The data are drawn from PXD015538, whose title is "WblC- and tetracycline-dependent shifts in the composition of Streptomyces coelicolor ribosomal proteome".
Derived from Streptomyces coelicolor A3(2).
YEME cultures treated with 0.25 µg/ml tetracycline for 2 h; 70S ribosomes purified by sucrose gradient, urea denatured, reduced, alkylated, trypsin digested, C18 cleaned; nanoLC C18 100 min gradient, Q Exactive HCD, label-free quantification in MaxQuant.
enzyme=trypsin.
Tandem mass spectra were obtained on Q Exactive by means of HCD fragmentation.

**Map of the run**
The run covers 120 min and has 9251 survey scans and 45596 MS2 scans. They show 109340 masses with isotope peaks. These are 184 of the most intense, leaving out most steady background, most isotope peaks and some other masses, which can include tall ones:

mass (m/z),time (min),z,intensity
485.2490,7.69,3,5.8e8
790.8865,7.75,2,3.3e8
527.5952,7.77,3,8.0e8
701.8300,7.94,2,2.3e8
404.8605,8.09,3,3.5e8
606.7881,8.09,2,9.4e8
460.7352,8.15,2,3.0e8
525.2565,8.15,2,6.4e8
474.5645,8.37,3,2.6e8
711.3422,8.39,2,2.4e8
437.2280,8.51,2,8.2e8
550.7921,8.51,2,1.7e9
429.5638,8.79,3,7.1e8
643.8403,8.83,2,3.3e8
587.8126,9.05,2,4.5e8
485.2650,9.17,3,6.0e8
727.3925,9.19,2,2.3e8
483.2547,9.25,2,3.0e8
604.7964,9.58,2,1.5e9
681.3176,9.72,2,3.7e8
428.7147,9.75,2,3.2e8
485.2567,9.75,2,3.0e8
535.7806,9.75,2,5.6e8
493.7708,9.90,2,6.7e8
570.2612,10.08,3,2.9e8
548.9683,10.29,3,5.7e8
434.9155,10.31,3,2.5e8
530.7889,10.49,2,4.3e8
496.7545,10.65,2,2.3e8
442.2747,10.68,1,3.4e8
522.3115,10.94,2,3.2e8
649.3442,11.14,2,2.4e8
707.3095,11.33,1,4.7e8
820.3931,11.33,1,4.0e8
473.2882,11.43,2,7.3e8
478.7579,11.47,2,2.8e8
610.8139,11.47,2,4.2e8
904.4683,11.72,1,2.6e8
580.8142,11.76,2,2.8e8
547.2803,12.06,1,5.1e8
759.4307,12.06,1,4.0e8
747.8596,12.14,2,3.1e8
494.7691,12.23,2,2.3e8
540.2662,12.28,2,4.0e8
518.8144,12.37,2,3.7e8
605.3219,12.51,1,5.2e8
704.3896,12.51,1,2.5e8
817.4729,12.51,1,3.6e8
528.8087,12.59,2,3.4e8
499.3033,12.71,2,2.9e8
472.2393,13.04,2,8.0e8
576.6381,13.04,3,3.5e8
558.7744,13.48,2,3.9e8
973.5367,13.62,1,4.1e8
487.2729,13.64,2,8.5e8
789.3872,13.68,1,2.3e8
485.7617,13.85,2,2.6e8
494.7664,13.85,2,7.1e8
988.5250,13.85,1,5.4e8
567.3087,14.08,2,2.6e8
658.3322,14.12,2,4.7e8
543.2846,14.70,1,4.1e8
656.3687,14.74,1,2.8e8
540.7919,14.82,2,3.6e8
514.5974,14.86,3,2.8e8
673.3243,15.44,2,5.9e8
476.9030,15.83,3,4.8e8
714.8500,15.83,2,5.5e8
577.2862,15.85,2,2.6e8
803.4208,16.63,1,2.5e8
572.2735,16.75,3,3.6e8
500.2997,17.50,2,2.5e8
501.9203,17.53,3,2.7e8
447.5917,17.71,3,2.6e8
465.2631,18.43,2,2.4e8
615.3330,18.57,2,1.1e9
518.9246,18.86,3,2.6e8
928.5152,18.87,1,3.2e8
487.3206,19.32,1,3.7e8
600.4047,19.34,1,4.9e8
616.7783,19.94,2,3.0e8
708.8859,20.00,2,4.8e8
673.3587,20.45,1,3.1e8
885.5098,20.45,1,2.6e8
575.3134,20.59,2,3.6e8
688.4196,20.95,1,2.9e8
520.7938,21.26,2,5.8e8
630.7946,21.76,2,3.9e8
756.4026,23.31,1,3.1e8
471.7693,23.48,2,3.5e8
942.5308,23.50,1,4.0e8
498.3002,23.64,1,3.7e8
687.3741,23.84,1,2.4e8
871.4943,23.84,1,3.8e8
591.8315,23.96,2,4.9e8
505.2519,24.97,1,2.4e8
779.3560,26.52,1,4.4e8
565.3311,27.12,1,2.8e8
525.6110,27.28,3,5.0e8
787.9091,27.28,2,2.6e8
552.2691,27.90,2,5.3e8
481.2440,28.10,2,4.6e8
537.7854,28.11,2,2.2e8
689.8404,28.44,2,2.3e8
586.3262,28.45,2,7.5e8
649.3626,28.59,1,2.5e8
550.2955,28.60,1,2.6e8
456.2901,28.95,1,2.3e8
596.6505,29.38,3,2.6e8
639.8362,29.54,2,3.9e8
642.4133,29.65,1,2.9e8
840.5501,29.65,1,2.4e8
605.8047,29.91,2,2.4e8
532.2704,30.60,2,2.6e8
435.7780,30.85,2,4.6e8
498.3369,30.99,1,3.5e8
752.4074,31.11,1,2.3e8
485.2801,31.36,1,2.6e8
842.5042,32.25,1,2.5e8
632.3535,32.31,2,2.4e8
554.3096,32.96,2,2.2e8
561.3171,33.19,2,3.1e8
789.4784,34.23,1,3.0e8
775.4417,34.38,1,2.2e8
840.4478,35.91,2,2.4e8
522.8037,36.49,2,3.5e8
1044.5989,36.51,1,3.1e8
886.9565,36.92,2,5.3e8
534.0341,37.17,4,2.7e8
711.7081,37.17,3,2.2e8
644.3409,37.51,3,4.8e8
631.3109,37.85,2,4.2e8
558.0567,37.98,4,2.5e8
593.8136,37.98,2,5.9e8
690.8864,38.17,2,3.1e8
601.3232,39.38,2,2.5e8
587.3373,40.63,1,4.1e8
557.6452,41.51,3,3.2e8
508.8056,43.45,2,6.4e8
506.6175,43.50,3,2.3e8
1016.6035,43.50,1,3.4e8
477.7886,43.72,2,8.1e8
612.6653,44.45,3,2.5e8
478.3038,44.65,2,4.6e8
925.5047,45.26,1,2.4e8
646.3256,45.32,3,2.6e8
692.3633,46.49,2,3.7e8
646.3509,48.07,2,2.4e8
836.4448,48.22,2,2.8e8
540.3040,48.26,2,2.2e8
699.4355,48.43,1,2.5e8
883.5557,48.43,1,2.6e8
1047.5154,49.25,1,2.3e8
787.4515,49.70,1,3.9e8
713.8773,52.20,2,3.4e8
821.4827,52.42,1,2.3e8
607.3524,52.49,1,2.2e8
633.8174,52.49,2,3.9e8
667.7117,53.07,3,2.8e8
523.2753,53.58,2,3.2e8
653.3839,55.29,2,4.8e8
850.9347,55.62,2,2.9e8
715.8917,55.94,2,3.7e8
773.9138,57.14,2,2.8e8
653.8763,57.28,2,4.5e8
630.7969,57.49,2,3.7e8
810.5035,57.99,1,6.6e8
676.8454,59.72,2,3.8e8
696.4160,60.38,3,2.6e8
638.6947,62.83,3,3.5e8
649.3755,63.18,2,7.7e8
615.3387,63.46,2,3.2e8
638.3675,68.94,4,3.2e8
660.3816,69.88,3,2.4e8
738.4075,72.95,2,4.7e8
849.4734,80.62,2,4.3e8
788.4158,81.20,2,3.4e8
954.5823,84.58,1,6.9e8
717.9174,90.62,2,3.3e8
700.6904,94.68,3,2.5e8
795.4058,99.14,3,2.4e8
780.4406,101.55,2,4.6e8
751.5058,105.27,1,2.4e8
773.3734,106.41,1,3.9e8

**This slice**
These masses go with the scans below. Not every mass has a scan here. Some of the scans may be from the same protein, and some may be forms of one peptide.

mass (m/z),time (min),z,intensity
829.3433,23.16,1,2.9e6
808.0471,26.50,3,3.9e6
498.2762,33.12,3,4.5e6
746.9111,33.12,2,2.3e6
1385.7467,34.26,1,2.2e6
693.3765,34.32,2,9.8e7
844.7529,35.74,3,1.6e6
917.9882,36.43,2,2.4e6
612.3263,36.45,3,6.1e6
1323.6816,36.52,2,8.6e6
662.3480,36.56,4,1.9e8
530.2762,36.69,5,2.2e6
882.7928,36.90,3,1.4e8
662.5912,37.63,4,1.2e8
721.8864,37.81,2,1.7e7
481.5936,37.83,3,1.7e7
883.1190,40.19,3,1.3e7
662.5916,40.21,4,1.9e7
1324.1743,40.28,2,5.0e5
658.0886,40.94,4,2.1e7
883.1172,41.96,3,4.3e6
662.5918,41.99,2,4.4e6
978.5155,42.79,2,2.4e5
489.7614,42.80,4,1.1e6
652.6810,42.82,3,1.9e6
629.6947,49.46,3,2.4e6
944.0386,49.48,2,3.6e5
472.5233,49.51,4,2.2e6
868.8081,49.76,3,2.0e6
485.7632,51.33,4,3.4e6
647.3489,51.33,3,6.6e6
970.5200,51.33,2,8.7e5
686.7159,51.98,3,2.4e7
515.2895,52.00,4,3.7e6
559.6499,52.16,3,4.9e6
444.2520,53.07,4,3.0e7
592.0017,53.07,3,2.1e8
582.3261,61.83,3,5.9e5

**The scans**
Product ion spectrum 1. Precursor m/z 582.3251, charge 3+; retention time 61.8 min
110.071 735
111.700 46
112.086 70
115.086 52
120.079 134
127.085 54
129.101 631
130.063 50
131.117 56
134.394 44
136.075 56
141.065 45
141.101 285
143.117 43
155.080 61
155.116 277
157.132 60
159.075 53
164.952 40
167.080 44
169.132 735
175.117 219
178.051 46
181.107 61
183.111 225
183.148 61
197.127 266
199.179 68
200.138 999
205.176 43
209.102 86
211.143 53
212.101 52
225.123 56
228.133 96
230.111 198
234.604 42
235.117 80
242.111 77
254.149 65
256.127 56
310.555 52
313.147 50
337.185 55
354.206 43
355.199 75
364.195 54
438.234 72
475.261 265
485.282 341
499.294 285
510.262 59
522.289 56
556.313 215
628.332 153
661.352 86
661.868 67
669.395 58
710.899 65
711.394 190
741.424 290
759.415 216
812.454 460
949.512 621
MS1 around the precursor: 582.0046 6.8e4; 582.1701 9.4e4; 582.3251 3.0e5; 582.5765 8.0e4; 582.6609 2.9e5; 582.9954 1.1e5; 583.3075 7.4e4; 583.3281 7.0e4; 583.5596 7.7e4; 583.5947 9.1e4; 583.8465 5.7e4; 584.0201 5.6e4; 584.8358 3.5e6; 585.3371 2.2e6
Shortlist:
#1 NIPVGTTIHAIELRPGG (99%)
Source protein: Large ribosomal subunit protein uL2 (rplB, Q9L0D7)
Peaks accounted for: y3 at 230.11 | y5 at 499.29 | y6 at 628.33 | y7 at 741.42 | y8 at 812.45 | y9 at 949.51 | y9^2 at 475.26 | y13^2 at 661.35 | y14^2 at 710.90 | y15^2 at 759.42 | b2 at 228.13 | y3-18 at 212.10 | a2 at 200.14 | internal PG-28 at 127.09 | internal GT-18 at 141.07 | internal PG at 155.08 | internal GT at 159.08 | internal PV-28 at 169.13 | internal HA-28 at 181.11 | internal IP-28 at 183.15 | internal PV at 197.13 | internal HA at 209.10 | internal IP at 211.14 | internal PVG at 254.15 | immonium H at 110.07 | immonium R-17 at 112.09

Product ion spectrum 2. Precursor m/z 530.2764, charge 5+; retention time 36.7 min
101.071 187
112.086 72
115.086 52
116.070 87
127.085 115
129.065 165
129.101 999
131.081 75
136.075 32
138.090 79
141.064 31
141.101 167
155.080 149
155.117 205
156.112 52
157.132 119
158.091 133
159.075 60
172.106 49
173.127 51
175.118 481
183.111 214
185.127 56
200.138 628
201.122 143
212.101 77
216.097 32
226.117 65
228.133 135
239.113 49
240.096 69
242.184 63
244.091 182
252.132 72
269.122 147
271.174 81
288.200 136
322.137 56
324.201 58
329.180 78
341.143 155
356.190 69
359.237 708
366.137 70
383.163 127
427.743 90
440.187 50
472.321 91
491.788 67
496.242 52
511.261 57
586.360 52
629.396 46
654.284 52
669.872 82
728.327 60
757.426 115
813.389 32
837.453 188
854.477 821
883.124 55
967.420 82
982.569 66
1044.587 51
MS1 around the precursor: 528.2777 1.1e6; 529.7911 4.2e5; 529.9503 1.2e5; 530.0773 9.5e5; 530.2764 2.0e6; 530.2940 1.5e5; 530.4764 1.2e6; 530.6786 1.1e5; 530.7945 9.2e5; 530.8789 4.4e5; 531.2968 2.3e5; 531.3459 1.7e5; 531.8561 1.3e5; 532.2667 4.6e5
Shortlist:
#1 NLQQGDRVENGPGADIKPGNNLALR picked at isotope +1 (50%)
#2 NLQQGDRVEN(deam)GPGADIKPGNNLALR (40%)
Either deamidation, or the instrument picked a heavier isotope.
Source protein: Large ribosomal subunit protein uL2 (rplB, Q9L0D7)
Fragments explained for the leading candidate: y1 at 175.12 | y2 at 288.20 | y3 at 359.24 | y4 at 472.32 | y5 at 586.36 | y7 at 757.43 | y8 at 854.48 | y8^2 at 427.74 | y9 at 982.57 | y9^2 at 491.79 | y13^2 at 669.87 | b2 at 228.13 | b3 at 356.19 | y1-17 at 158.09 | y2-17 at 271.17 | y8-17 at 837.45 | a2 at 200.14 | internal GP-28 at 127.09 | internal GA at 129.07 | internal GP at 155.08 | internal LA-28 at 157.13 | internal LA at 185.13 | internal GPG at 212.10 | internal EN-28 at 216.10 | internal PGA at 226.12 | internal IK at 242.18 | internal EN at 244.09 | internal NGP at 269.12 | internal PGAD at 341.14 | internal PGNN at 383.16 | immonium Q at 101.07 | immonium R-17 at 112.09

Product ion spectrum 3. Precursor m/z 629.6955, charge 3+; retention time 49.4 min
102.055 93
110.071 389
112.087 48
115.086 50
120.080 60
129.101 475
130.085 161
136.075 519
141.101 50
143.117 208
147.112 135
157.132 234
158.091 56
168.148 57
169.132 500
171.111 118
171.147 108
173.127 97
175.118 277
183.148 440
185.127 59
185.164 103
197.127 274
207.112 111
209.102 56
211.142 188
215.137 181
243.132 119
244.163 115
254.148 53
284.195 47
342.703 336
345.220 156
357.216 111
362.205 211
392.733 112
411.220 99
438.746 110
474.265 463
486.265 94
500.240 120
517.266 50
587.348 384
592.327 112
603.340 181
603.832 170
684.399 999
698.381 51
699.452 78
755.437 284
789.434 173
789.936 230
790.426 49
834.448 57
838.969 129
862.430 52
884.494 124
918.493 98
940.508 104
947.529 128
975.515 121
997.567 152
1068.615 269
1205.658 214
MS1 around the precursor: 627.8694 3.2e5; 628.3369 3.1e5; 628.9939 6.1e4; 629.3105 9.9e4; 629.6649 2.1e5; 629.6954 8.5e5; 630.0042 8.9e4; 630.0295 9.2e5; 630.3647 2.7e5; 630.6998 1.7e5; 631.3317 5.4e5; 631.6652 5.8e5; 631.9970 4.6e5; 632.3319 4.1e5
Shortlist:
#1 IPVGTTIHAIELRPGGGAK (90%)
Source protein: Large ribosomal subunit protein uL2 (rplB, Q9L0D7)
Peaks accounted for: y1 at 147.11 | y6 at 486.27 | y8 at 755.44 | y9 at 884.49 | y10 at 997.57 | y11 at 1068.62 | y12 at 1205.66 | y12^2 at 603.34 | y16^2 at 789.43 | y17^2 at 838.97 | b2 at 211.14 | y1-18 at 129.10 | y1-17 at 130.09 | a2 at 183.15 | internal PVG at 254.15 | immonium E at 102.06 | immonium H at 110.07 | immonium R-17 at 112.09 | y16^2 iso1 at 789.94

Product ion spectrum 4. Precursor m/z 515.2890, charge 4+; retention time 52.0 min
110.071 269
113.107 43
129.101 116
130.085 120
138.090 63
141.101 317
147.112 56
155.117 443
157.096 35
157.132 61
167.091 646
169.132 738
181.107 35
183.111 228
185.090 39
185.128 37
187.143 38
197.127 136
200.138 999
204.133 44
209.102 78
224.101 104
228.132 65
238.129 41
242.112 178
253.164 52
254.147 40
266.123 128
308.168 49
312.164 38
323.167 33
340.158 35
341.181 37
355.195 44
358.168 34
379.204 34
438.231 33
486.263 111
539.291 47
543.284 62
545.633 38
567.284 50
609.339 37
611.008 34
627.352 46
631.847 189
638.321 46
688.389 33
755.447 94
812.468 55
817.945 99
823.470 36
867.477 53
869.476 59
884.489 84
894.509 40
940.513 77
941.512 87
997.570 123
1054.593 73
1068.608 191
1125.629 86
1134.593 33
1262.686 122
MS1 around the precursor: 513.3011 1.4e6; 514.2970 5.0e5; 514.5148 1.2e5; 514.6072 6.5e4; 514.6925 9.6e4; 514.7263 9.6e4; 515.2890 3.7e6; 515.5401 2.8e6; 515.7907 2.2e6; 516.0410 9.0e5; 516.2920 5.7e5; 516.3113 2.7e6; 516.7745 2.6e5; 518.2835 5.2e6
Relative to scan 3, this peptide measures about 171.06 Da heavier. The peaks in common include that scan's y1, y6, y8, y9, y10 and y11.
Shortlist:
#1 NIPVGTTIH(cam)AIELRPGGGAK (65%)
#2 something else (35%)
Source protein: Large ribosomal subunit protein uL2 (rplB, Q9L0D7), if the peptide is right
Peaks accounted for: y1 at 147.11 | y3^2 at 138.09 | y6 at 486.26 | y8 at 755.45 | y9 at 884.49 | y10 at 997.57 | y11 at 1068.61 | y12 at 1262.69 | y12^2 at 631.85 | y13^2 at 688.39 | y16^2 at 817.95 | y16^3 at 545.63 | y17^2 at 867.48 | y18^3 at 611.01 | b2 at 228.13 | y1-18 at 129.10 | y1-17 at 130.09 | a2 at 200.14 | internal PVG at 254.15 | internal PGGGA at 340.16 | internal PVGT at 355.20 | internal IH(cam)A at 379.20 | immonium H at 110.07

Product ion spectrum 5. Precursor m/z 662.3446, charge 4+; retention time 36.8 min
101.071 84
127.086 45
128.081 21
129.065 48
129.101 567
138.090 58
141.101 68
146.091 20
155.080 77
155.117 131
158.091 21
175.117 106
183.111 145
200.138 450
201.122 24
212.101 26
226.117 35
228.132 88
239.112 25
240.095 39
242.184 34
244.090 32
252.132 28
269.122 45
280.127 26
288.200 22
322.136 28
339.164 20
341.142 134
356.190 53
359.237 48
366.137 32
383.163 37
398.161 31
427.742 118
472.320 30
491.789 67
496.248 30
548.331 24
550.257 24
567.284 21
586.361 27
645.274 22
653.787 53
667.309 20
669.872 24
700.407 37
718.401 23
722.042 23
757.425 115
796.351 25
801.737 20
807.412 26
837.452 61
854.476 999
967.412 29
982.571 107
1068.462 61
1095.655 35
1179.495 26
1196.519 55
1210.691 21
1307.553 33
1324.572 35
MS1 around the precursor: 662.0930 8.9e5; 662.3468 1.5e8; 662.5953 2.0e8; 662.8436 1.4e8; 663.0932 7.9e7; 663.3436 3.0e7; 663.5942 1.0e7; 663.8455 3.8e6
Shortlist:
#1 NLQQGDRVENGPGADIKPGNNLALR (99%)
Source protein: Large ribosomal subunit protein uL2 (rplB, Q9L0D7)
Peaks accounted for: y1 at 175.12 | y2 at 288.20 | y3 at 359.24 | y4 at 472.32 | y5 at 586.36 | y6 at 700.41 | y7 at 757.43 | y8 at 854.48 | y8^2 at 427.74 | y9 at 982.57 | y9^2 at 491.79 | y10 at 1095.66 | y10^2 at 548.33 | y11 at 1210.69 | y13^2 at 669.87 | y14^2 at 718.40 | b2 at 228.13 | b3 at 356.19 | y1-17 at 158.09 | y8-17 at 837.45 | b3-17 at 339.16 | a2 at 200.14 | internal GP-28 at 127.09 | internal GA at 129.07 | internal GP at 155.08 | internal GPG at 212.10 | internal PGA at 226.12 | internal IK at 242.18 | internal EN at 244.09 | internal NGP at 269.12 | internal PGAD at 341.14 | internal PGNN at 383.16 | internal ENGP at 398.16 | internal PGNNL at 496.25 | internal PGNNLA at 567.28 | immonium Q at 101.07

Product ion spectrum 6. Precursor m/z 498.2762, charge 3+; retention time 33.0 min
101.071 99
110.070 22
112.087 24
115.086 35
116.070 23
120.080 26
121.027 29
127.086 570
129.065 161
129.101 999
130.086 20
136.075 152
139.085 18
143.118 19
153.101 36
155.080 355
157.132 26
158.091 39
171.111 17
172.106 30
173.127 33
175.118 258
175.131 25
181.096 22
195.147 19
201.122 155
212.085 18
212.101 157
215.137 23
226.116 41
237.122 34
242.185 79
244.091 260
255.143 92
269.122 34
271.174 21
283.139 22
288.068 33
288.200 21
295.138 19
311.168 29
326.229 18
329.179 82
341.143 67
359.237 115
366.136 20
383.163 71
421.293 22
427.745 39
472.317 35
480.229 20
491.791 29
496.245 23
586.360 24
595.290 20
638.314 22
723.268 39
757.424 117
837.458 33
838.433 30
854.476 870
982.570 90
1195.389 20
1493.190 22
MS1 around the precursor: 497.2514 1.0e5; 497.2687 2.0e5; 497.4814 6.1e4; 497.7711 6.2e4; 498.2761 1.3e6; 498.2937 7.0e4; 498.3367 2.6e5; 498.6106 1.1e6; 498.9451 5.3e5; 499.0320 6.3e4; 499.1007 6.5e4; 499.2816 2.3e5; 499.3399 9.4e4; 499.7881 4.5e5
Against scan 5, this peptide measures about 1153.54 Da lighter. Recurring here: scan 5's y3, y4, y5, y7, y8, y8^2, y9 and y9^2.
Shortlist:
#1 GPGADIKPGNNLALR (99%)
Source protein: Large ribosomal subunit protein uL2 (rplB, Q9L0D7)
Peaks accounted for: y1 at 175.12 | y2 at 288.20 | y3 at 359.24 | y4 at 472.32 | y5 at 586.36 | y7 at 757.42 | y8 at 854.48 | y8^2 at 427.75 | y9 at 982.57 | y9^2 at 491.79 | b2 at 155.08 | b3 at 212.10 | b4 at 283.14 | y1-17 at 158.09 | y2-17 at 271.17 | y8-17 at 837.46 | b7-18^2 at 311.17 | a2 at 127.09 | a4 at 255.14 | internal GA-28 at 101.07 | internal GA at 129.07 | internal PGA at 226.12 | internal IK at 242.19 | internal GAD at 244.09 | internal PGN at 269.12 | internal PGAD at 341.14 | internal PGNN at 383.16 | internal PGNNL at 496.25 | immonium R-17 at 112.09

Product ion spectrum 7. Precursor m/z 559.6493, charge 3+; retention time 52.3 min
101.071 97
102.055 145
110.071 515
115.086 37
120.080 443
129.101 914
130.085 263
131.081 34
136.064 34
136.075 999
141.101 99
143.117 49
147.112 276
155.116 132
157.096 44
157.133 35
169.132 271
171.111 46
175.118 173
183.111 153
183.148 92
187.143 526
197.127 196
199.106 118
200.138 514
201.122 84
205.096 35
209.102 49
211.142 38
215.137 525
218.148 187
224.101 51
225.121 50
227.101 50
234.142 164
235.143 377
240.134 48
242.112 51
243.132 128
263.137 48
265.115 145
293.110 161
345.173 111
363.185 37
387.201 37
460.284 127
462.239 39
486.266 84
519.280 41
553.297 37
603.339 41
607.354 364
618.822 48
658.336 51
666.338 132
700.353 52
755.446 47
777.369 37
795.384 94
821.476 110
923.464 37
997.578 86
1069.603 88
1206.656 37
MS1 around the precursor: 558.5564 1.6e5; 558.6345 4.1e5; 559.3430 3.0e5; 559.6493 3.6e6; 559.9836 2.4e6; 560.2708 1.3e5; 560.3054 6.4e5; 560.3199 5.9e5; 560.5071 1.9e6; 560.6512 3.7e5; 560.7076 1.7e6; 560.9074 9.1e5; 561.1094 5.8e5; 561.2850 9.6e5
Against scan 3, this peptide measures about 210.14 Da lighter. Recurring here: that scan's y1, y6, y8, y10 and y12^2.
Shortlist:
#1 VGTTIHAIELRPGGGAK (90%)
Source protein: Large ribosomal subunit protein uL2 (rplB, Q9L0D7)
Peaks accounted for: y1 at 147.11 | y2 at 218.15 | y6 at 486.27 | y8 at 755.45 | y10 at 997.58 | y12^2 at 603.34 | b2 at 157.10 | y1-17 at 130.09 | y2-18 at 200.14 | y2-17 at 201.12 | b3-18 at 240.13 | a2 at 129.10 | immonium E at 102.06 | immonium H at 110.07

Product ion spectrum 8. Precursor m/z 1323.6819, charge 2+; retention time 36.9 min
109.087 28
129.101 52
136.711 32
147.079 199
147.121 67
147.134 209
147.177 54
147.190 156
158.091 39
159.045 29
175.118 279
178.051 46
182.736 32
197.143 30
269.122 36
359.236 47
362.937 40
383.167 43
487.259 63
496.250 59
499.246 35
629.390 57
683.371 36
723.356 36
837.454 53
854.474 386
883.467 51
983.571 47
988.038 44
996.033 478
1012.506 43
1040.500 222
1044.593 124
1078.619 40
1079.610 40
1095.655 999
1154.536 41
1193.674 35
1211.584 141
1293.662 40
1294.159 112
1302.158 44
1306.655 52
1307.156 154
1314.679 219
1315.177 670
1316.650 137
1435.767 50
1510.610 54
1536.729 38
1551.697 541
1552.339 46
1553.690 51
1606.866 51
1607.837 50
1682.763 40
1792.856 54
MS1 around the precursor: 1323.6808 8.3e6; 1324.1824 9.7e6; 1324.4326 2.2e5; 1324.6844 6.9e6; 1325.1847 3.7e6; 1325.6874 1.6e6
Same neutral mass as scan 5, at another charge and at about the same time. Recurring here: scan 5's y1, y3, y8 and y10.
Shortlist:
#1 NLQQGDRVENGPGADIKPGNNLALR (90%)
Source protein: Large ribosomal subunit protein uL2 (rplB, Q9L0D7)
Peaks accounted for: y1 at 175.12 | y3 at 359.24 | y8 at 854.47 | y10 at 1095.66 | y16 at 1606.87 | y19^2 at 996.03 | b9 at 1040.50 | b10 at 1154.54 | b15 at 1551.70 | b17 at 1792.86 | y1-17 at 158.09 | y6-17 at 683.37 | y8-17 at 837.45 | y10-17 at 1078.62 | a9 at 1012.51 | parent-18^2 at 1314.68 | parent-17^2 at 1315.18 | internal NGP at 269.12 | internal PGNNL at 496.25

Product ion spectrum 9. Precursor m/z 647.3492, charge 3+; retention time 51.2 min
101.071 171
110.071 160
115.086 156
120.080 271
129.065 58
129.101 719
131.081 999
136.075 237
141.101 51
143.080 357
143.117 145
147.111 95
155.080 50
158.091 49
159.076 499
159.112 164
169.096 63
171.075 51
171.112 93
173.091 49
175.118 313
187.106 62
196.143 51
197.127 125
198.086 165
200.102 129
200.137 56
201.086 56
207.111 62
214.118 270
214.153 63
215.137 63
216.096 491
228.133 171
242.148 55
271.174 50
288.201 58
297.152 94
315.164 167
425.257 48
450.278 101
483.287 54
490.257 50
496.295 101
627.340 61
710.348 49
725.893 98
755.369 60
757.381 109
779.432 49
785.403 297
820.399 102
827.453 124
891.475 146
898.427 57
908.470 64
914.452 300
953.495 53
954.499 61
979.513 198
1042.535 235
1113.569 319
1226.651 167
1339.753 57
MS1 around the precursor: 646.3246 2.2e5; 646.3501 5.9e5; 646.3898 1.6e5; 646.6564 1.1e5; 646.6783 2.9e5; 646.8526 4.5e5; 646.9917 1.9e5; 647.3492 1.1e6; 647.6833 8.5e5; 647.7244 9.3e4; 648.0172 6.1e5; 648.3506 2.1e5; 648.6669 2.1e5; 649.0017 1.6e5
Shortlist:
#1 SAGASVQLLAKEGTMAHLR (99%)
Source protein: Large ribosomal subunit protein uL2 (rplB, Q9L0D7)
Peaks accounted for: y1 at 175.12 | y2 at 288.20 | y3 at 425.26 | y4 at 496.30 | y5 at 627.34 | y7 at 785.40 | y8 at 914.45 | y9 at 1042.54 | y10 at 1113.57 | y11 at 1226.65 | y12 at 1339.75 | y17^2 at 891.48 | b2 at 159.08 | b3 at 216.10 | b9 at 827.45 | y1-17 at 158.09 | y2-17 at 271.17 | y13-17^2 at 725.89 | b3-18 at 198.09 | a2 at 131.08 | internal AG at 129.07 | internal SV-28 at 159.11 | internal SV-18 at 169.10 | internal SV at 187.11 | internal AGA at 200.10 | internal AK at 200.14 | internal QL-28 at 214.15 | internal VQ at 228.13 | internal QL at 242.15 | internal SVQ-18 at 297.15 | internal SVQ at 315.16 | immonium Q at 101.07 | immonium H at 110.07

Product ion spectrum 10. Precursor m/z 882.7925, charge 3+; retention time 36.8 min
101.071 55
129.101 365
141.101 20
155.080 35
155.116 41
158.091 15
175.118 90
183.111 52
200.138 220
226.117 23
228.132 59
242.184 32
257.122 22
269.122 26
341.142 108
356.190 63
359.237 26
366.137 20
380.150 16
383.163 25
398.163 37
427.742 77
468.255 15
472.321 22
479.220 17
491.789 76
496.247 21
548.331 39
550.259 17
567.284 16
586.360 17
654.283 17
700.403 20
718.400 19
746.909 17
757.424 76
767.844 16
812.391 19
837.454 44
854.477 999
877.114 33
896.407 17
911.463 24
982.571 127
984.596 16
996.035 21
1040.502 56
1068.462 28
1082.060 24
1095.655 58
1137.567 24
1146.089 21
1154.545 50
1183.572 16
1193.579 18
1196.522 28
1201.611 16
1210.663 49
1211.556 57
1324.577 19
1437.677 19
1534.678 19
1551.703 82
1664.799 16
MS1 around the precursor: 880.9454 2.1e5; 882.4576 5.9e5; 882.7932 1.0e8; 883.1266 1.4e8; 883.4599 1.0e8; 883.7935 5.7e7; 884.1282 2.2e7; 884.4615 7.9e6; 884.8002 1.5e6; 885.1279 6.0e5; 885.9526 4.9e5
The same neutral mass as scan 5, in a different charge state and at about the same time. Shared peaks include scan 5's y7, y8, y8^2, y9, y9^2, y10, y10^2 and y14^2.
Shortlist:
#1 NLQQGDRVENGPGADIKPGNNLALR (99%)
Source protein: Large ribosomal subunit protein uL2 (rplB, Q9L0D7)
Peaks accounted for: y1 at 175.12 | y3 at 359.24 | y4 at 472.32 | y5 at 586.36 | y6 at 700.40 | y7 at 757.42 | y8 at 854.48 | y8^2 at 427.74 | y9 at 982.57 | y9^2 at 491.79 | y10 at 1095.66 | y10^2 at 548.33 | y14^2 at 718.40 | y15^2 at 746.91 | y19^2 at 996.04 | y21^2 at 1082.06 | y22^2 at 1146.09 | b2 at 228.13 | b3 at 356.19 | b7 at 812.39 | b8 at 911.46 | b9 at 1040.50 | b10 at 1154.55 | b11 at 1211.56 | b15 at 1551.70 | b16 at 1664.80 | y1-17 at 158.09 | y8-17 at 837.45 | y22-17^2 at 1137.57 | y23-17^2 at 1201.61 | b15-17 at 1534.68 | b15-17^2 at 767.84 | a2 at 200.14 | a11 at 1183.57 | parent-17^3 at 877.11 | internal GP at 155.08 | internal PGA at 226.12 | internal IK at 242.18 | internal QQ at 257.12 | internal NGP at 269.12 | internal PGAD at 341.14 | internal PGNN at 383.16 | internal ENGP at 398.16 | internal PGNNL at 496.25 | internal PGNNLA at 567.28 | immonium Q at 101.07

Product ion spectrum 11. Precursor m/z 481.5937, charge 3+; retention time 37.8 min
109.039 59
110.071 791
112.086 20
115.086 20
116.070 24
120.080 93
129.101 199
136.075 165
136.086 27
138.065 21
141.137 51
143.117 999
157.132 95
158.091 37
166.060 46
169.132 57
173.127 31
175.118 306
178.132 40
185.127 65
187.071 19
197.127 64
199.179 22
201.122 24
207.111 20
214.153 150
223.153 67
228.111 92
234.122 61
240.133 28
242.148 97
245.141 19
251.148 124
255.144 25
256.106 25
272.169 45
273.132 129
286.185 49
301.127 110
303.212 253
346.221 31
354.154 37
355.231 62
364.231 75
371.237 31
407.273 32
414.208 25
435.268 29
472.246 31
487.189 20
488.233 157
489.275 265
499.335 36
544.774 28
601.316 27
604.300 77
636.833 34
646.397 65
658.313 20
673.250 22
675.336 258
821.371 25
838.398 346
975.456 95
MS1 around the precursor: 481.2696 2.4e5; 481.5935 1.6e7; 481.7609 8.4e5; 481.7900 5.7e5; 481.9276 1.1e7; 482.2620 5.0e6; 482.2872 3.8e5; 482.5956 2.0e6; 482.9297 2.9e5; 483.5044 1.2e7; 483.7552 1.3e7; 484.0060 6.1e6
Shortlist:
#1 (cam)-IALLHYADGEKR (90%)
Source protein: Large ribosomal subunit protein uL2 (rplB, Q9L0D7)
Peaks accounted for: y1 at 175.12 | y2 at 303.21 | y4 at 489.28 | y4^2 at 245.14 | y5 at 604.30 | y6 at 675.34 | y7 at 838.40 | y8 at 975.46 | y8^2 at 488.23 | y9^2 at 544.77 | y10^2 at 601.32 | y11^2 at 636.83 | b2 at 242.15 | b3 at 355.23 | y1-17 at 158.09 | y2-17 at 286.19 | y4-17 at 472.25 | y6-17 at 658.31 | y7-17 at 821.37 | a1 at 143.12 | a2 at 214.15 | internal AL-28 at 157.13 | internal AL at 185.13 | internal AD at 187.07 | internal LH-28 at 223.15 | internal LH at 251.15 | internal HY-28 at 273.13 | internal HY at 301.13 | internal LLH at 364.23 | internal LHY at 414.21 | internal ALLH at 435.27 | internal HYAD at 487.19 | immonium H at 110.07 | immonium R-17 at 112.09 | immonium Y at 136.08

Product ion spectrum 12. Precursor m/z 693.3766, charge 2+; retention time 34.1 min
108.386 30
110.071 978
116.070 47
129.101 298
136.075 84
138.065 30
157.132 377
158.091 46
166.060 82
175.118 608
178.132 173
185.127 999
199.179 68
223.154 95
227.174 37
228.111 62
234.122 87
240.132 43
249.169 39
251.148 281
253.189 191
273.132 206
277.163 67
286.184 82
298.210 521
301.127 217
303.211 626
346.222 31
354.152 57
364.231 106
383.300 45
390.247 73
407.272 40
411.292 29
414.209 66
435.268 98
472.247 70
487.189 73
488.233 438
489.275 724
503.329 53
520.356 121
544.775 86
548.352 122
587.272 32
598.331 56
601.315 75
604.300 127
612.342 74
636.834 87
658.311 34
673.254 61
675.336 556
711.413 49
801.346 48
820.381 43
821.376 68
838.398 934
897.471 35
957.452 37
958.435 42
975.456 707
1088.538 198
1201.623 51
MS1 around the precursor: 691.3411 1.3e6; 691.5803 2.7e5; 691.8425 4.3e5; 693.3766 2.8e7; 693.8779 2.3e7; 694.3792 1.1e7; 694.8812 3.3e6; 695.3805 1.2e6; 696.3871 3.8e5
Against scan 11, this peptide measures about 57.02 Da lighter. Shared peaks include scan 11's y5, y6, y7, y8, y8^2, y9^2, y10^2 and y11^2. Shifted by that mass: scan 11's b2 to 185.13, b3 to 298.21.
Shortlist:
#1 IALLHYADGEKR (99%)
Source protein: Large ribosomal subunit protein uL2 (rplB, Q9L0D7)
Peaks accounted for: y1 at 175.12 | y2 at 303.21 | y4 at 489.28 | y5 at 604.30 | y6 at 675.34 | y7 at 838.40 | y8 at 975.46 | y8^2 at 488.23 | y9 at 1088.54 | y9^2 at 544.78 | y10 at 1201.62 | y10^2 at 601.32 | y11^2 at 636.83 | b2 at 185.13 | b3 at 298.21 | b4 at 411.29 | b5 at 548.35 | b6 at 711.41 | b8 at 897.47 | y1-17 at 158.09 | y2-17 at 286.18 | y4-17 at 472.25 | y5-17 at 587.27 | y6-17 at 658.31 | y7-18 at 820.38 | y7-17 at 821.38 | y8-18 at 957.45 | y8-17 at 958.44 | a2 at 157.13 | a4 at 383.30 | a5 at 520.36 | internal LL-28 at 199.18 | internal LH-28 at 223.15 | internal LL at 227.17 | internal LH at 251.15 | internal HY-28 at 273.13 | internal HY at 301.13 | internal LLH at 364.23 | internal LHY at 414.21 | internal ALLH at 435.27 | internal HYAD at 487.19 | immonium H at 110.07 | immonium Y at 136.08

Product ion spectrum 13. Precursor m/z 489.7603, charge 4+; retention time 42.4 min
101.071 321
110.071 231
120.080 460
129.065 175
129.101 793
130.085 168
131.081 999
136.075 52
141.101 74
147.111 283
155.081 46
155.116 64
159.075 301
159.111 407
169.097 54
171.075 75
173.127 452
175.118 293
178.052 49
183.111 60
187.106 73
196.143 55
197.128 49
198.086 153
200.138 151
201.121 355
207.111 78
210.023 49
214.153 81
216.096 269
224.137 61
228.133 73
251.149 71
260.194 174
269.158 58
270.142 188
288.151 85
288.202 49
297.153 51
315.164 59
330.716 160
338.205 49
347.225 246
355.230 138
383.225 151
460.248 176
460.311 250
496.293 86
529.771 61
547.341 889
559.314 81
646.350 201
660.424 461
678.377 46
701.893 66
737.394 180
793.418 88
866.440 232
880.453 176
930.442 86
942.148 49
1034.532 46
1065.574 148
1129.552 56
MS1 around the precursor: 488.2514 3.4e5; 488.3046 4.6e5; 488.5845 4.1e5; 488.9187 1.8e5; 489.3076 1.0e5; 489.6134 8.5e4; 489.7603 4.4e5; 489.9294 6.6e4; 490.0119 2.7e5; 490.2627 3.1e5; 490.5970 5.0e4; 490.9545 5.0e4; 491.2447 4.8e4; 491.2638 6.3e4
Relative to scan 9, the neutral mass is about 15.99 Da heavier. Shared peaks include that scan's b2, b3, y1, y2 and y4. Moved by the same mass: that scan's y8 to 930.44, y10 to 1129.55.
Shortlist:
#1 SAGASVQLLAKEGTM(ox)AHLR (90%)
Source protein: Large ribosomal subunit protein uL2 (rplB, Q9L0D7)
Peaks accounted for: y1 at 175.12 | y2 at 288.20 | y4 at 496.29 | y8 at 930.44 | y9^2 at 529.77 | y10 at 1129.55 | y12^2 at 678.38 | b2 at 159.08 | b3 at 216.10 | y8-64 at 866.44 | y10-64 at 1065.57 | b3-18 at 198.09 | a2 at 131.08 | internal SVQ-18 at 297.15 | internal SVQ at 315.16 | internal QLL at 355.23 | immonium Q at 101.07 | immonium H at 110.07

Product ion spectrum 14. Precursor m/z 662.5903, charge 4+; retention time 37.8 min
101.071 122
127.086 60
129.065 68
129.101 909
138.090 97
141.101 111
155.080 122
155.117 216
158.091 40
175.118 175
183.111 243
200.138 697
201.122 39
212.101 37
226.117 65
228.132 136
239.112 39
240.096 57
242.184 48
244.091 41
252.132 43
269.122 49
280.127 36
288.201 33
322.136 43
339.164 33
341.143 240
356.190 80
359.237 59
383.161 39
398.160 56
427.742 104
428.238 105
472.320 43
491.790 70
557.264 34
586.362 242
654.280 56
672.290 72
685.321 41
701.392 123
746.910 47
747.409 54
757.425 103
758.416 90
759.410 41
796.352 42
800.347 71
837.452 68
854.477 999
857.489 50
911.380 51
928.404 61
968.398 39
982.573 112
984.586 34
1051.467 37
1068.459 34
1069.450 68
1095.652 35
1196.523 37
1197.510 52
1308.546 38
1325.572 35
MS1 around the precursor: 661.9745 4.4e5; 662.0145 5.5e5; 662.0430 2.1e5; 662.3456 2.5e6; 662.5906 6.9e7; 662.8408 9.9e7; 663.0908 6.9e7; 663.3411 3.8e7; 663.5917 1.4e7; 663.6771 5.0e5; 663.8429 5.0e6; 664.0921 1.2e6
Relative to scan 10, this peptide measures about 0.98 Da heavier. Recurring here: scan 10's y5, y7, y8, y8^2, y9, y9^2, y10 and y15^2.
Shortlist:
#1 NLQQGDRVEN(deam)GPGADIKPGNNLALR (80%)
#2 NLQQ(deam)GDRVENGPGADIKPGNNLALR (10%)
The doubt is over which residue is modified.
Source protein: Large ribosomal subunit protein uL2 (rplB, Q9L0D7)
Fragments explained for the leading candidate: y1 at 175.12 | y2 at 288.20 | y3 at 359.24 | y4 at 472.32 | y5 at 586.36 | y7 at 757.43 | y8 at 854.48 | y8^2 at 427.74 | y9 at 982.57 | y9^2 at 491.79 | y10 at 1095.65 | y15^2 at 746.91 | b2 at 228.13 | b3 at 356.19 | y1-17 at 158.09 | y8-17 at 837.45 | b3-17 at 339.16 | a2 at 200.14 | internal GP-28 at 127.09 | internal GA at 129.07 | internal GP at 155.08 | internal GPG at 212.10 | internal PGA at 226.12 | internal IK at 242.18 | internal GAD at 244.09 | internal PGN at 269.12 | internal PGAD at 341.14 | internal PGNN at 383.16 | immonium Q at 101.07 | y15^2 iso1 at 747.41

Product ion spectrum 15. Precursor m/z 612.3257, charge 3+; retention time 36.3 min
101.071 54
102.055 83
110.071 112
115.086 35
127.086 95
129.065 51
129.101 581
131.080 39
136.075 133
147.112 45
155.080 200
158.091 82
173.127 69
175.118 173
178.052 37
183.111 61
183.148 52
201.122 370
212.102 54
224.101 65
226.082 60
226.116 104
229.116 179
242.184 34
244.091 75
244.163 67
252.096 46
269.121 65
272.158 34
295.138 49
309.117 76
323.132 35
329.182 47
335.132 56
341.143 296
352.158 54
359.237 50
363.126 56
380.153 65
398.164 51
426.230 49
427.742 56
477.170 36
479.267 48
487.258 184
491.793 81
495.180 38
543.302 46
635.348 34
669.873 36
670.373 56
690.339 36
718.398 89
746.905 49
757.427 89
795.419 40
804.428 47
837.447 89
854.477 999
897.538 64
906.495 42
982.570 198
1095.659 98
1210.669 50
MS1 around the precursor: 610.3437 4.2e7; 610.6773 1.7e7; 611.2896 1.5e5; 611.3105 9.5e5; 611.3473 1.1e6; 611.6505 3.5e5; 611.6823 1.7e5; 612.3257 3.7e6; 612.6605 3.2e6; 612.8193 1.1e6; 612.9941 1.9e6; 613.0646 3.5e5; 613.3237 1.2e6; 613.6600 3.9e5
Relative to scan 6, this peptide measures about 342.15 Da heavier. The peaks in common include scan 6's y1, y3, y7, y8, y8^2, y9 and y9^2.
Shortlist:
#1 VENGPGADIKPGNNLALR (99%)
Source protein: Large ribosomal subunit protein uL2 (rplB, Q9L0D7)
Peaks accounted for: y1 at 175.12 | y3 at 359.24 | y7 at 757.43 | y8 at 854.48 | y8^2 at 427.74 | y9 at 982.57 | y9^2 at 491.79 | y10 at 1095.66 | y13^2 at 669.87 | y14^2 at 718.40 | y15^2 at 746.91 | b2 at 229.12 | y1-17 at 158.09 | y8-17 at 837.45 | y16-17^2 at 795.42 | a2 at 201.12 | internal GA-28 at 101.07 | internal GP-28 at 127.09 | internal GA at 129.07 | internal GP at 155.08 | internal GPG at 212.10 | internal EN-18 at 226.08 | internal PGA at 226.12 | internal IK at 242.18 | internal EN at 244.09 | internal NGP at 269.12 | internal PGAD at 341.14 | internal ENGP at 398.16 | immonium E at 102.06 | y13^2 iso1 at 670.37

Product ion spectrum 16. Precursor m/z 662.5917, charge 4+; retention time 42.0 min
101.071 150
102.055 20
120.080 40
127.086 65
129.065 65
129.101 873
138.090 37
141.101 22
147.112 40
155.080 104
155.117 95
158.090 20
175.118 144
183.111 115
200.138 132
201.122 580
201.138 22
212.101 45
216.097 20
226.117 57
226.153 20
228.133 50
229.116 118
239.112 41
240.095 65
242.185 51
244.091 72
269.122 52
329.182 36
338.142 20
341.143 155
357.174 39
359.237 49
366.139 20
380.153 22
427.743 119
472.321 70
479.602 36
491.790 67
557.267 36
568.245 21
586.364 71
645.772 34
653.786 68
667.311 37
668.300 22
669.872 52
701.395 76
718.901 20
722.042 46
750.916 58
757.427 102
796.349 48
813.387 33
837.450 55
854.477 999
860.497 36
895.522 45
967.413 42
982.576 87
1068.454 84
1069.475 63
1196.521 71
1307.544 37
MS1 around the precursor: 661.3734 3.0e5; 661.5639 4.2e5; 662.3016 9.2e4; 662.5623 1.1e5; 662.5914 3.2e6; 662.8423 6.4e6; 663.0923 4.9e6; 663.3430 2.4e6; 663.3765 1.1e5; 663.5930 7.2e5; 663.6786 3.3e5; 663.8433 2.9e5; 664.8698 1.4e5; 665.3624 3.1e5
Against scan 10, the neutral mass is about 0.98 Da heavier. Shared peaks include that scan's y3, y4, y5, y7, y8, y8^2, y9 and y9^2. Shifted by that mass: scan 10's b2 to 229.12, b3 to 357.17.
Shortlist:
#1 N(deam)LQQGDRVENGPGADIKPGNNLALR (60%)
#2 NLQ(deam)QGDRVENGPGADIKPGNNLALR (20%)
#3 NLQQGDRVEN(deam)GPGADIKPGNNLALR (5%)
#4 something else (15%)
The doubt is over which residue is modified.
Source protein: Large ribosomal subunit protein uL2 (rplB, Q9L0D7)
Fragments explained for the leading candidate: y1 at 175.12 | y3 at 359.24 | y4 at 472.32 | y5 at 586.36 | y7 at 757.43 | y8 at 854.48 | y8^2 at 427.74 | y9 at 982.58 | y9^2 at 491.79 | y13^2 at 669.87 | b2 at 229.12 | b3 at 357.17 | y1-17 at 158.09 | y8-17 at 837.45 | b7-17 at 796.35 | a2 at 201.12 | a3 at 329.18 | internal GP-28 at 127.09 | internal GA at 129.07 | internal GP at 155.08 | internal NL-28 at 200.14 | internal GPG at 212.10 | internal EN-28 at 216.10 | internal PGA at 226.12 | internal KP at 226.15 | internal NL at 228.13 | internal IK at 242.19 | internal EN at 244.09 | internal NGP at 269.12 | internal PGAD at 341.14 | immonium Q at 101.07 | immonium E at 102.06

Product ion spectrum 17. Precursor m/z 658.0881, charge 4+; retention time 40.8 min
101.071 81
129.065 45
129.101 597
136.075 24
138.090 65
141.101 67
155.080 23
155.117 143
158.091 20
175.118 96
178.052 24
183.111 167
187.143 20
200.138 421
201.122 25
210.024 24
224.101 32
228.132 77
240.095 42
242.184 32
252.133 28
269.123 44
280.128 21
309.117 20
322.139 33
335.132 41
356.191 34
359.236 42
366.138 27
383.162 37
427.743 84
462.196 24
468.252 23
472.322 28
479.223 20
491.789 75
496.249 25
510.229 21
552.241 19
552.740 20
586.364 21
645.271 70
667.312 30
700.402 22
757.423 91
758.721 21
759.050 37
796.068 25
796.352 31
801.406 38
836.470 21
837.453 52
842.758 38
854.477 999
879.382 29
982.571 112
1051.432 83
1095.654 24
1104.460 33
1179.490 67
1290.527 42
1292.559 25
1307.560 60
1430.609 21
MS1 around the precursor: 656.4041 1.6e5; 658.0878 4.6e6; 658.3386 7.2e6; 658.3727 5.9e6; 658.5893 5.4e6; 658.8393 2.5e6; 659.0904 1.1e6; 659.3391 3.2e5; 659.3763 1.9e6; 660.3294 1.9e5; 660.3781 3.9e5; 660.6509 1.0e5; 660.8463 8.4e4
Shortlist:
#1 NLQQGDRVEN(-nh3)GPGADIKPGNNLALR (25%)
#2 NLQQ(-nh3)GDRVENGPGADIKPGNNLALR (5%)
#3 something else (70%)
The doubt is over which residue is modified.
Source protein: Large ribosomal subunit protein uL2 (rplB, Q9L0D7), if the peptide is right
Fragments explained for the leading candidate: y1 at 175.12 | y3 at 359.24 | y4 at 472.32 | y5 at 586.36 | y6 at 700.40 | y7 at 757.42 | y8 at 854.48 | y8^2 at 427.74 | y9 at 982.57 | y9^2 at 491.79 | y10 at 1095.65 | y22^3 at 758.72 | y23^3 at 801.41 | b2 at 228.13 | b3 at 356.19 | y1-17 at 158.09 | y8-17 at 837.45 | a2 at 200.14 | internal GA at 129.07 | internal GP at 155.08 | internal IK at 242.18 | internal PGN at 269.12 | internal N(-nh3)GPG at 309.12 | internal PGNN at 383.16 | internal PGNNL at 496.25 | immonium Q at 101.07 | y22^3 iso1 at 759.05

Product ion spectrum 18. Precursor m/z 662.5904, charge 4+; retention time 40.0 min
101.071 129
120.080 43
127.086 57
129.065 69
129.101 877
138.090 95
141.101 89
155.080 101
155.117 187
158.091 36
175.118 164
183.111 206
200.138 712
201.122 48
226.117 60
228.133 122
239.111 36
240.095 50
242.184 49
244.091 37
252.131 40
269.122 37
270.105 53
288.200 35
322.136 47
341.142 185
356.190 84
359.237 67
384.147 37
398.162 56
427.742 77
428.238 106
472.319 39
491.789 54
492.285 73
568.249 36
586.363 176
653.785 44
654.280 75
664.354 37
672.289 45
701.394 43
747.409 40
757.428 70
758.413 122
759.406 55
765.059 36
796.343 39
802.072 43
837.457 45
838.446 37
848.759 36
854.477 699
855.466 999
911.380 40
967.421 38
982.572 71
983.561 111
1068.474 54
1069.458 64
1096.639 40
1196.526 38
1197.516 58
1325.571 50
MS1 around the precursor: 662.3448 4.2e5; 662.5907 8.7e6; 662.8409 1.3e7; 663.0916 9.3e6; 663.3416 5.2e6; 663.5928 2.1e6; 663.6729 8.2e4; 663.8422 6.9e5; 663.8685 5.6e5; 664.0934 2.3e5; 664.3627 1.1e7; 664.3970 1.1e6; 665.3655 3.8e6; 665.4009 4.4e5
Against scan 10, this peptide measures about 0.98 Da heavier. The peaks in common include scan 10's b2, b3, y1, y3, y4 and y5. Shifted by that mass, divided by the ion's charge: scan 10's y6 to 701.39, y7 to 758.41, y8 to 855.47, y8^2 to 428.24, y9 to 983.56.
Shortlist:
#1 NLQQGDRVENGPGADIKPGN(deam)NLALR (90%)
Source protein: Large ribosomal subunit protein uL2 (rplB, Q9L0D7)
Peaks accounted for: y1 at 175.12 | y2 at 288.20 | y3 at 359.24 | y4 at 472.32 | y5 at 586.36 | y6 at 701.39 | y7 at 758.41 | y8 at 855.47 | y8^2 at 428.24 | y9 at 983.56 | y9^2 at 492.29 | y10 at 1096.64 | y15^2 at 747.41 | b2 at 228.13 | b3 at 356.19 | y1-17 at 158.09 | y8-17 at 838.45 | a2 at 200.14 | internal GP-28 at 127.09 | internal GA at 129.07 | internal GP at 155.08 | internal PGA at 226.12 | internal IK at 242.18 | internal EN at 244.09 | internal NGP at 269.12 | internal PGN(deam) at 270.11 | internal PGAD at 341.14 | internal PGN(deam)N at 384.15 | internal ENGP at 398.16 | immonium Q at 101.07

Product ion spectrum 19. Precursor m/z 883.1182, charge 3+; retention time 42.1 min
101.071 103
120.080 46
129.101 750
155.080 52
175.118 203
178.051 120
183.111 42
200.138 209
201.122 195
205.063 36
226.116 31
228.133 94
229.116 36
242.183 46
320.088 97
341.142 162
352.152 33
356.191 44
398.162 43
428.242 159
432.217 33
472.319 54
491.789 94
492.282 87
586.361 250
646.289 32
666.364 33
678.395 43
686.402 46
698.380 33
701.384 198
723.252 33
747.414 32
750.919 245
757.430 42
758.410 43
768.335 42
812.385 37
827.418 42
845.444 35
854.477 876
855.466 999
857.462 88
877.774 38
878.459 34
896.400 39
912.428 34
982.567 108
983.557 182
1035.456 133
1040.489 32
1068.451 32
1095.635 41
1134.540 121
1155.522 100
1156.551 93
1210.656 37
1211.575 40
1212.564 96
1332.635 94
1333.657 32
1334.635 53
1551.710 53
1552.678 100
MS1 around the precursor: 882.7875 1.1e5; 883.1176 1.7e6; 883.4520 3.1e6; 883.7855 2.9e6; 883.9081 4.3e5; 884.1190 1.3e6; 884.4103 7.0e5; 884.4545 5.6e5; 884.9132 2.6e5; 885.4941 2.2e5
The same neutral mass as scan 18, at another charge, but 2 min later. Recurring here: scan 18's y5, y6, y7, y8, y8^2, y9, y9^2 and y15^2.
Shortlist:
#1 NLQQGDRVENGPGADIKPGN(deam)NLALR (70%)
#2 NLQQGDRVEN(deam)GPGADIKPGNNLALR (20%)
#3 NLQQGDRVENGPGADIKPGNN(deam)LALR (5%)
The doubt is over which residue is modified.
Source protein: Large ribosomal subunit protein uL2 (rplB, Q9L0D7)
Fragments explained for the leading candidate: y1 at 175.12 | y4 at 472.32 | y5 at 586.36 | y6 at 701.38 | y7 at 758.41 | y8 at 855.47 | y8^2 at 428.24 | y9 at 983.56 | y9^2 at 492.28 | y15^2 at 747.41 | b2 at 228.13 | b3 at 356.19 | b7 at 812.39 | b9 at 1040.49 | b11 at 1211.58 | b15 at 1551.71 | b12-17^2 at 646.29 | a2 at 200.14 | internal PGA at 226.12 | internal PGAD at 341.14 | internal ENGP at 398.16 | immonium Q at 101.07

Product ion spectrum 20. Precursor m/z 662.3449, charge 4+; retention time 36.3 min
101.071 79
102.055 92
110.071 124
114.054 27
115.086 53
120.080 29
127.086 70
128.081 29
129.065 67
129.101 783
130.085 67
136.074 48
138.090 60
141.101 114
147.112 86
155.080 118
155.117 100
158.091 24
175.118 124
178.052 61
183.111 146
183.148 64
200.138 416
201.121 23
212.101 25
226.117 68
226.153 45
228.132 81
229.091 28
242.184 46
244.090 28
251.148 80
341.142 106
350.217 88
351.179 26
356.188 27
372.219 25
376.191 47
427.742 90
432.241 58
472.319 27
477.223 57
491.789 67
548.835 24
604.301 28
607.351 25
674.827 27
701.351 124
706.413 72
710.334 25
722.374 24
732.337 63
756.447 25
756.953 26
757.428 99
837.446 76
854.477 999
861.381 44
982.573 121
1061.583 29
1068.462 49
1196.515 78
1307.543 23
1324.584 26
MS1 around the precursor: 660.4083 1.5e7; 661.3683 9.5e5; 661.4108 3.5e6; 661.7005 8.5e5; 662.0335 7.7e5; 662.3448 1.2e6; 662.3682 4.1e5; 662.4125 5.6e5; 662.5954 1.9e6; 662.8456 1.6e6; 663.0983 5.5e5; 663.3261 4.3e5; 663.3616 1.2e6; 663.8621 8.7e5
The same precursor as scan 5. The peaks in common include scan 5's b3, y1, y4, y7, y8, y8^2, y9 and y9^2.
Shortlist:
#1 NLQQGDRVENGPGADIKPGNNLALR (90%)
Source protein: Large ribosomal subunit protein uL2 (rplB, Q9L0D7)
Peaks accounted for: y1 at 175.12 | y4 at 472.32 | y7 at 757.43 | y8 at 854.48 | y8^2 at 427.74 | y9 at 982.57 | y9^2 at 491.79 | b2 at 228.13 | b3 at 356.19 | y1-17 at 158.09 | y8-17 at 837.45 | b14-17^2 at 710.33 | a2 at 200.14 | internal GPG at 212.10 | internal PGA at 226.12 | internal GAD at 244.09 | internal PGAD at 341.14 | immonium Q at 101.07 | immonium E at 102.06

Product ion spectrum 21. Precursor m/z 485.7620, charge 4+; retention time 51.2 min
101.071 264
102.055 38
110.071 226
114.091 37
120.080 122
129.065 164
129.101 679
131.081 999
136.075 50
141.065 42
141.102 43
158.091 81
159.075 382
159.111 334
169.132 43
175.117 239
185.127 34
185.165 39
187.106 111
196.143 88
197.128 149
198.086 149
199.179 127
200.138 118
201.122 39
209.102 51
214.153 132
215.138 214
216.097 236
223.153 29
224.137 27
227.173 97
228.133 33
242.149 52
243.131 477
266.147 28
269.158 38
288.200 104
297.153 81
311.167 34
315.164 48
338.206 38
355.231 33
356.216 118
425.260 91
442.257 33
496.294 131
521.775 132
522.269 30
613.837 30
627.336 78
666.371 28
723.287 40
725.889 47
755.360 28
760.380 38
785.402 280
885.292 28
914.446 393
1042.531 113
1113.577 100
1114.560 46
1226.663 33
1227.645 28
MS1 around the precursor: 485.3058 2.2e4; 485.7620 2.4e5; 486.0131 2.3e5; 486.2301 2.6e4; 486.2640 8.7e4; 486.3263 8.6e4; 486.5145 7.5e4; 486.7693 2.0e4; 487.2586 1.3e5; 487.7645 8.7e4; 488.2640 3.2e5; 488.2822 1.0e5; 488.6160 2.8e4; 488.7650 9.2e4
The same neutral mass as scan 9, in a different charge state and at about the same time. The peaks in common include that scan's y3, y4, y5, y7, y8, y9, y10 and y11.
Shortlist:
#1 SAGASVQLLAKEGTMAHLR (99%)
Source protein: Large ribosomal subunit protein uL2 (rplB, Q9L0D7)
Peaks accounted for: y1 at 175.12 | y2 at 288.20 | y3 at 425.26 | y4 at 496.29 | y5 at 627.34 | y7 at 785.40 | y8 at 914.45 | y9 at 1042.53 | y9^2 at 521.78 | y10 at 1113.58 | y11 at 1226.66 | y11^2 at 613.84 | b2 at 159.08 | b3 at 216.10 | y1-17 at 158.09 | y13-17^2 at 725.89 | b2-18 at 141.07 | b3-18 at 198.09 | a2 at 131.08 | internal AG at 129.07 | internal SV-28 at 159.11 | internal LA at 185.13 | internal SV at 187.11 | internal LL-28 at 199.18 | internal AK at 200.14 | internal AH at 209.10 | internal QL-28 at 214.15 | internal LL at 227.17 | internal VQ at 228.13 | internal QL at 242.15 | internal SVQ-18 at 297.15 | internal SVQ at 315.16 | internal QLL at 355.23 | immonium Q at 101.07 | immonium E at 102.06 | immonium H at 110.07

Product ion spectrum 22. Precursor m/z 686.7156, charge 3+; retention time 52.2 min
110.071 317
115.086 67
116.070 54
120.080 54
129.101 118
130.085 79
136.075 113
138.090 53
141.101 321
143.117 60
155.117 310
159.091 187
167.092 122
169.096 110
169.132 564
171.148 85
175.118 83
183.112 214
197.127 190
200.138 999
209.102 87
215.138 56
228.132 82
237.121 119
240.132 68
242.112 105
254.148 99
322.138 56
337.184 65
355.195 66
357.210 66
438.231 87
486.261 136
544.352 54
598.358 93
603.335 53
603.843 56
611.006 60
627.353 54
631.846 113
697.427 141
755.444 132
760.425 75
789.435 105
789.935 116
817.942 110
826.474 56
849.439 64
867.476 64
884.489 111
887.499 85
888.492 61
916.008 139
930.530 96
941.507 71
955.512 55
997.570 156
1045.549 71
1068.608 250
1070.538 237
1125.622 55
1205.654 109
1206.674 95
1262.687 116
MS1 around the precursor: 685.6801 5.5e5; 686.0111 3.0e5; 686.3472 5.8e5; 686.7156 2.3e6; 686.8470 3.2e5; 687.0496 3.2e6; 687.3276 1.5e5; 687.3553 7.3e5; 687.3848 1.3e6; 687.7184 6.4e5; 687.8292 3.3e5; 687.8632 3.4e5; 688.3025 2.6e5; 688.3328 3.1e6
Compared with scan 3, this peptide measures about 171.06 Da heavier. Shared peaks include scan 3's y6, y8, y9, y10 and y11.
Shortlist:
#1 NIPVGTTIH(cam)AIELRPGGGAK (70%)
#2 something else (30%)
Source protein: Large ribosomal subunit protein uL2 (rplB, Q9L0D7), if the peptide is right
Peaks accounted for: y3^2 at 138.09 | y6 at 486.26 | y8 at 755.44 | y9 at 884.49 | y10 at 997.57 | y11 at 1068.61 | y12 at 1262.69 | y12^2 at 631.85 | y15^2 at 789.44 | y16^2 at 817.94 | y17^2 at 867.48 | y18^2 at 916.01 | y18^3 at 611.01 | b2 at 228.13 | y1-18 at 129.10 | y1-17 at 130.09 | a2 at 200.14 | internal PVG at 254.15 | internal PVGT at 355.20 | immonium H at 110.07 | y15^2 iso1 at 789.94

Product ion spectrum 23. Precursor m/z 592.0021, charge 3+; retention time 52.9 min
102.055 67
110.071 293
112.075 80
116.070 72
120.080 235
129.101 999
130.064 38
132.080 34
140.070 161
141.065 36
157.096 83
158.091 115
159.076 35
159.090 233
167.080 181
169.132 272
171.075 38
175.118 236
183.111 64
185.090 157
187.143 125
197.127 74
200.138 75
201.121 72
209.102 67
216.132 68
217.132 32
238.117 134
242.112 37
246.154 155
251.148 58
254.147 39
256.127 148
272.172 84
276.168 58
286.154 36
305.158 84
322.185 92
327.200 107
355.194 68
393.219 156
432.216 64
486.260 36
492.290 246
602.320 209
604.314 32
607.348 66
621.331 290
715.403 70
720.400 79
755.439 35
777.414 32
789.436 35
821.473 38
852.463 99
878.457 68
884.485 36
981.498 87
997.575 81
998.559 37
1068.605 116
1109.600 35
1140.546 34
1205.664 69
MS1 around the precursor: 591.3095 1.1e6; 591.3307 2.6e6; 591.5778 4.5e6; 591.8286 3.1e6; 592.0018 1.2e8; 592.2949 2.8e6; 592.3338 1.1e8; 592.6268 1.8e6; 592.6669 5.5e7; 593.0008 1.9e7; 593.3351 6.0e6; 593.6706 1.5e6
Compared with scan 7, the neutral mass is about 97.06 Da heavier. Shared peaks include scan 7's y6, y8 and y10. Moved by the same mass: that scan's b2 to 254.15 (b3 here).
Shortlist:
#1 PVGTTIHAIELRPGGGAK (98%)
Source protein: Large ribosomal subunit protein uL2 (rplB, Q9L0D7)
Peaks accounted for: y6 at 486.26 | y8 at 755.44 | y9 at 884.49 | y10 at 997.58 | y11 at 1068.61 | y12 at 1205.66 | y16^2 at 789.44 | b2 at 197.13 | b3 at 254.15 | b4 at 355.19 | b8 at 777.41 | y1-18 at 129.10 | y2-18 at 200.14 | y2-17 at 201.12 | a2 at 169.13 | a4 at 327.20 | immonium E at 102.06 | immonium H at 110.07

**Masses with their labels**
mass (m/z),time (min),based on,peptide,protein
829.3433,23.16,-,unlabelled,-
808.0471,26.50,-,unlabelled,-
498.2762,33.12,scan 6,GPGADIKPGNNLALR,rplB
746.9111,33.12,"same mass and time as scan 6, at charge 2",GPGADIKPGNNLALR,rplB
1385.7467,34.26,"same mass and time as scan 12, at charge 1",IALLHYADGEKR,rplB
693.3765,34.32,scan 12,IALLHYADGEKR,rplB
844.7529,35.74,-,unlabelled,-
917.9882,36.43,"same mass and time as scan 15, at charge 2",VENGPGADIKPGNNLALR,rplB
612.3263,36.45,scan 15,VENGPGADIKPGNNLALR,rplB
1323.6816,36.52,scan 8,NLQQGDRVENGPGADIKPGNNLALR,rplB
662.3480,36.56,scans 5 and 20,NLQQGDRVENGPGADIKPGNNLALR,rplB
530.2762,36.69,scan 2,NLQQGDRVENGPGADIKPGNNLALR picked at isotope +1 (uncertain),rplB
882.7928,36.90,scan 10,NLQQGDRVENGPGADIKPGNNLALR,rplB
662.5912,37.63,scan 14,NLQQGDRVEN(deam)GPGADIKPGNNLALR (site uncertain),rplB
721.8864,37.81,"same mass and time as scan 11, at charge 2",(cam)-IALLHYADGEKR,rplB
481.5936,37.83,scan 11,(cam)-IALLHYADGEKR,rplB
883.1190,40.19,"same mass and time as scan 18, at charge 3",NLQQGDRVENGPGADIKPGN(deam)NLALR,rplB
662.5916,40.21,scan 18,NLQQGDRVENGPGADIKPGN(deam)NLALR,rplB
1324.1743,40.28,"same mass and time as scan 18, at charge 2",NLQQGDRVENGPGADIKPGN(deam)NLALR,rplB
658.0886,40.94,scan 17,NLQQGDRVEN(-nh3)GPGADIKPGNNLALR (only a guess),"rplB, if the peptide is right"
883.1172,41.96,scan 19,NLQQGDRVENGPGADIKPGN(deam)NLALR (site uncertain),rplB
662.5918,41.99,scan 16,N(deam)LQQGDRVENGPGADIKPGNNLALR (site uncertain),rplB
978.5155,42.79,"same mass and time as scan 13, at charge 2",SAGASVQLLAKEGTM(ox)AHLR,rplB
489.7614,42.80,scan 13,SAGASVQLLAKEGTM(ox)AHLR,rplB
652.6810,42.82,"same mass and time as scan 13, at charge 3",SAGASVQLLAKEGTM(ox)AHLR,rplB
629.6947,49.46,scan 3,IPVGTTIHAIELRPGGGAK,rplB
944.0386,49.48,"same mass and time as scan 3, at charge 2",IPVGTTIHAIELRPGGGAK,rplB
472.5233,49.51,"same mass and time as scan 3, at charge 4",IPVGTTIHAIELRPGGGAK,rplB
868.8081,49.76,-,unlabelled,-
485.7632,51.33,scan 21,SAGASVQLLAKEGTMAHLR,rplB
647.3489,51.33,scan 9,SAGASVQLLAKEGTMAHLR,rplB
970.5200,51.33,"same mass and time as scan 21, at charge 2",SAGASVQLLAKEGTMAHLR,rplB
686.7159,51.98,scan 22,NIPVGTTIH(cam)AIELRPGGGAK (uncertain),"rplB, if the peptide is right"
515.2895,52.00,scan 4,NIPVGTTIH(cam)AIELRPGGGAK (uncertain),"rplB, if the peptide is right"
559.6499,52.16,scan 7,VGTTIHAIELRPGGGAK,rplB
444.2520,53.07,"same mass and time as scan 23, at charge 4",PVGTTIHAIELRPGGGAK,rplB
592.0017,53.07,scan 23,PVGTTIHAIELRPGGGAK,rplB
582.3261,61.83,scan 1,NIPVGTTIHAIELRPGG,rplB

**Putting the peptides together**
- Scans 1, 2, 3, 5, 6, 7, 8, 9, 10, 11, 12, 13, 14, 15, 16, 18, 19, 20, 21 and 23: 9 peptides of Large ribosomal subunit protein uL2 (rplB, Q9L0D7). These scans cover residues 92-103, 110-154 and 158-176 of its 278 residues. Scans 4, 17 and 22 may belong here too.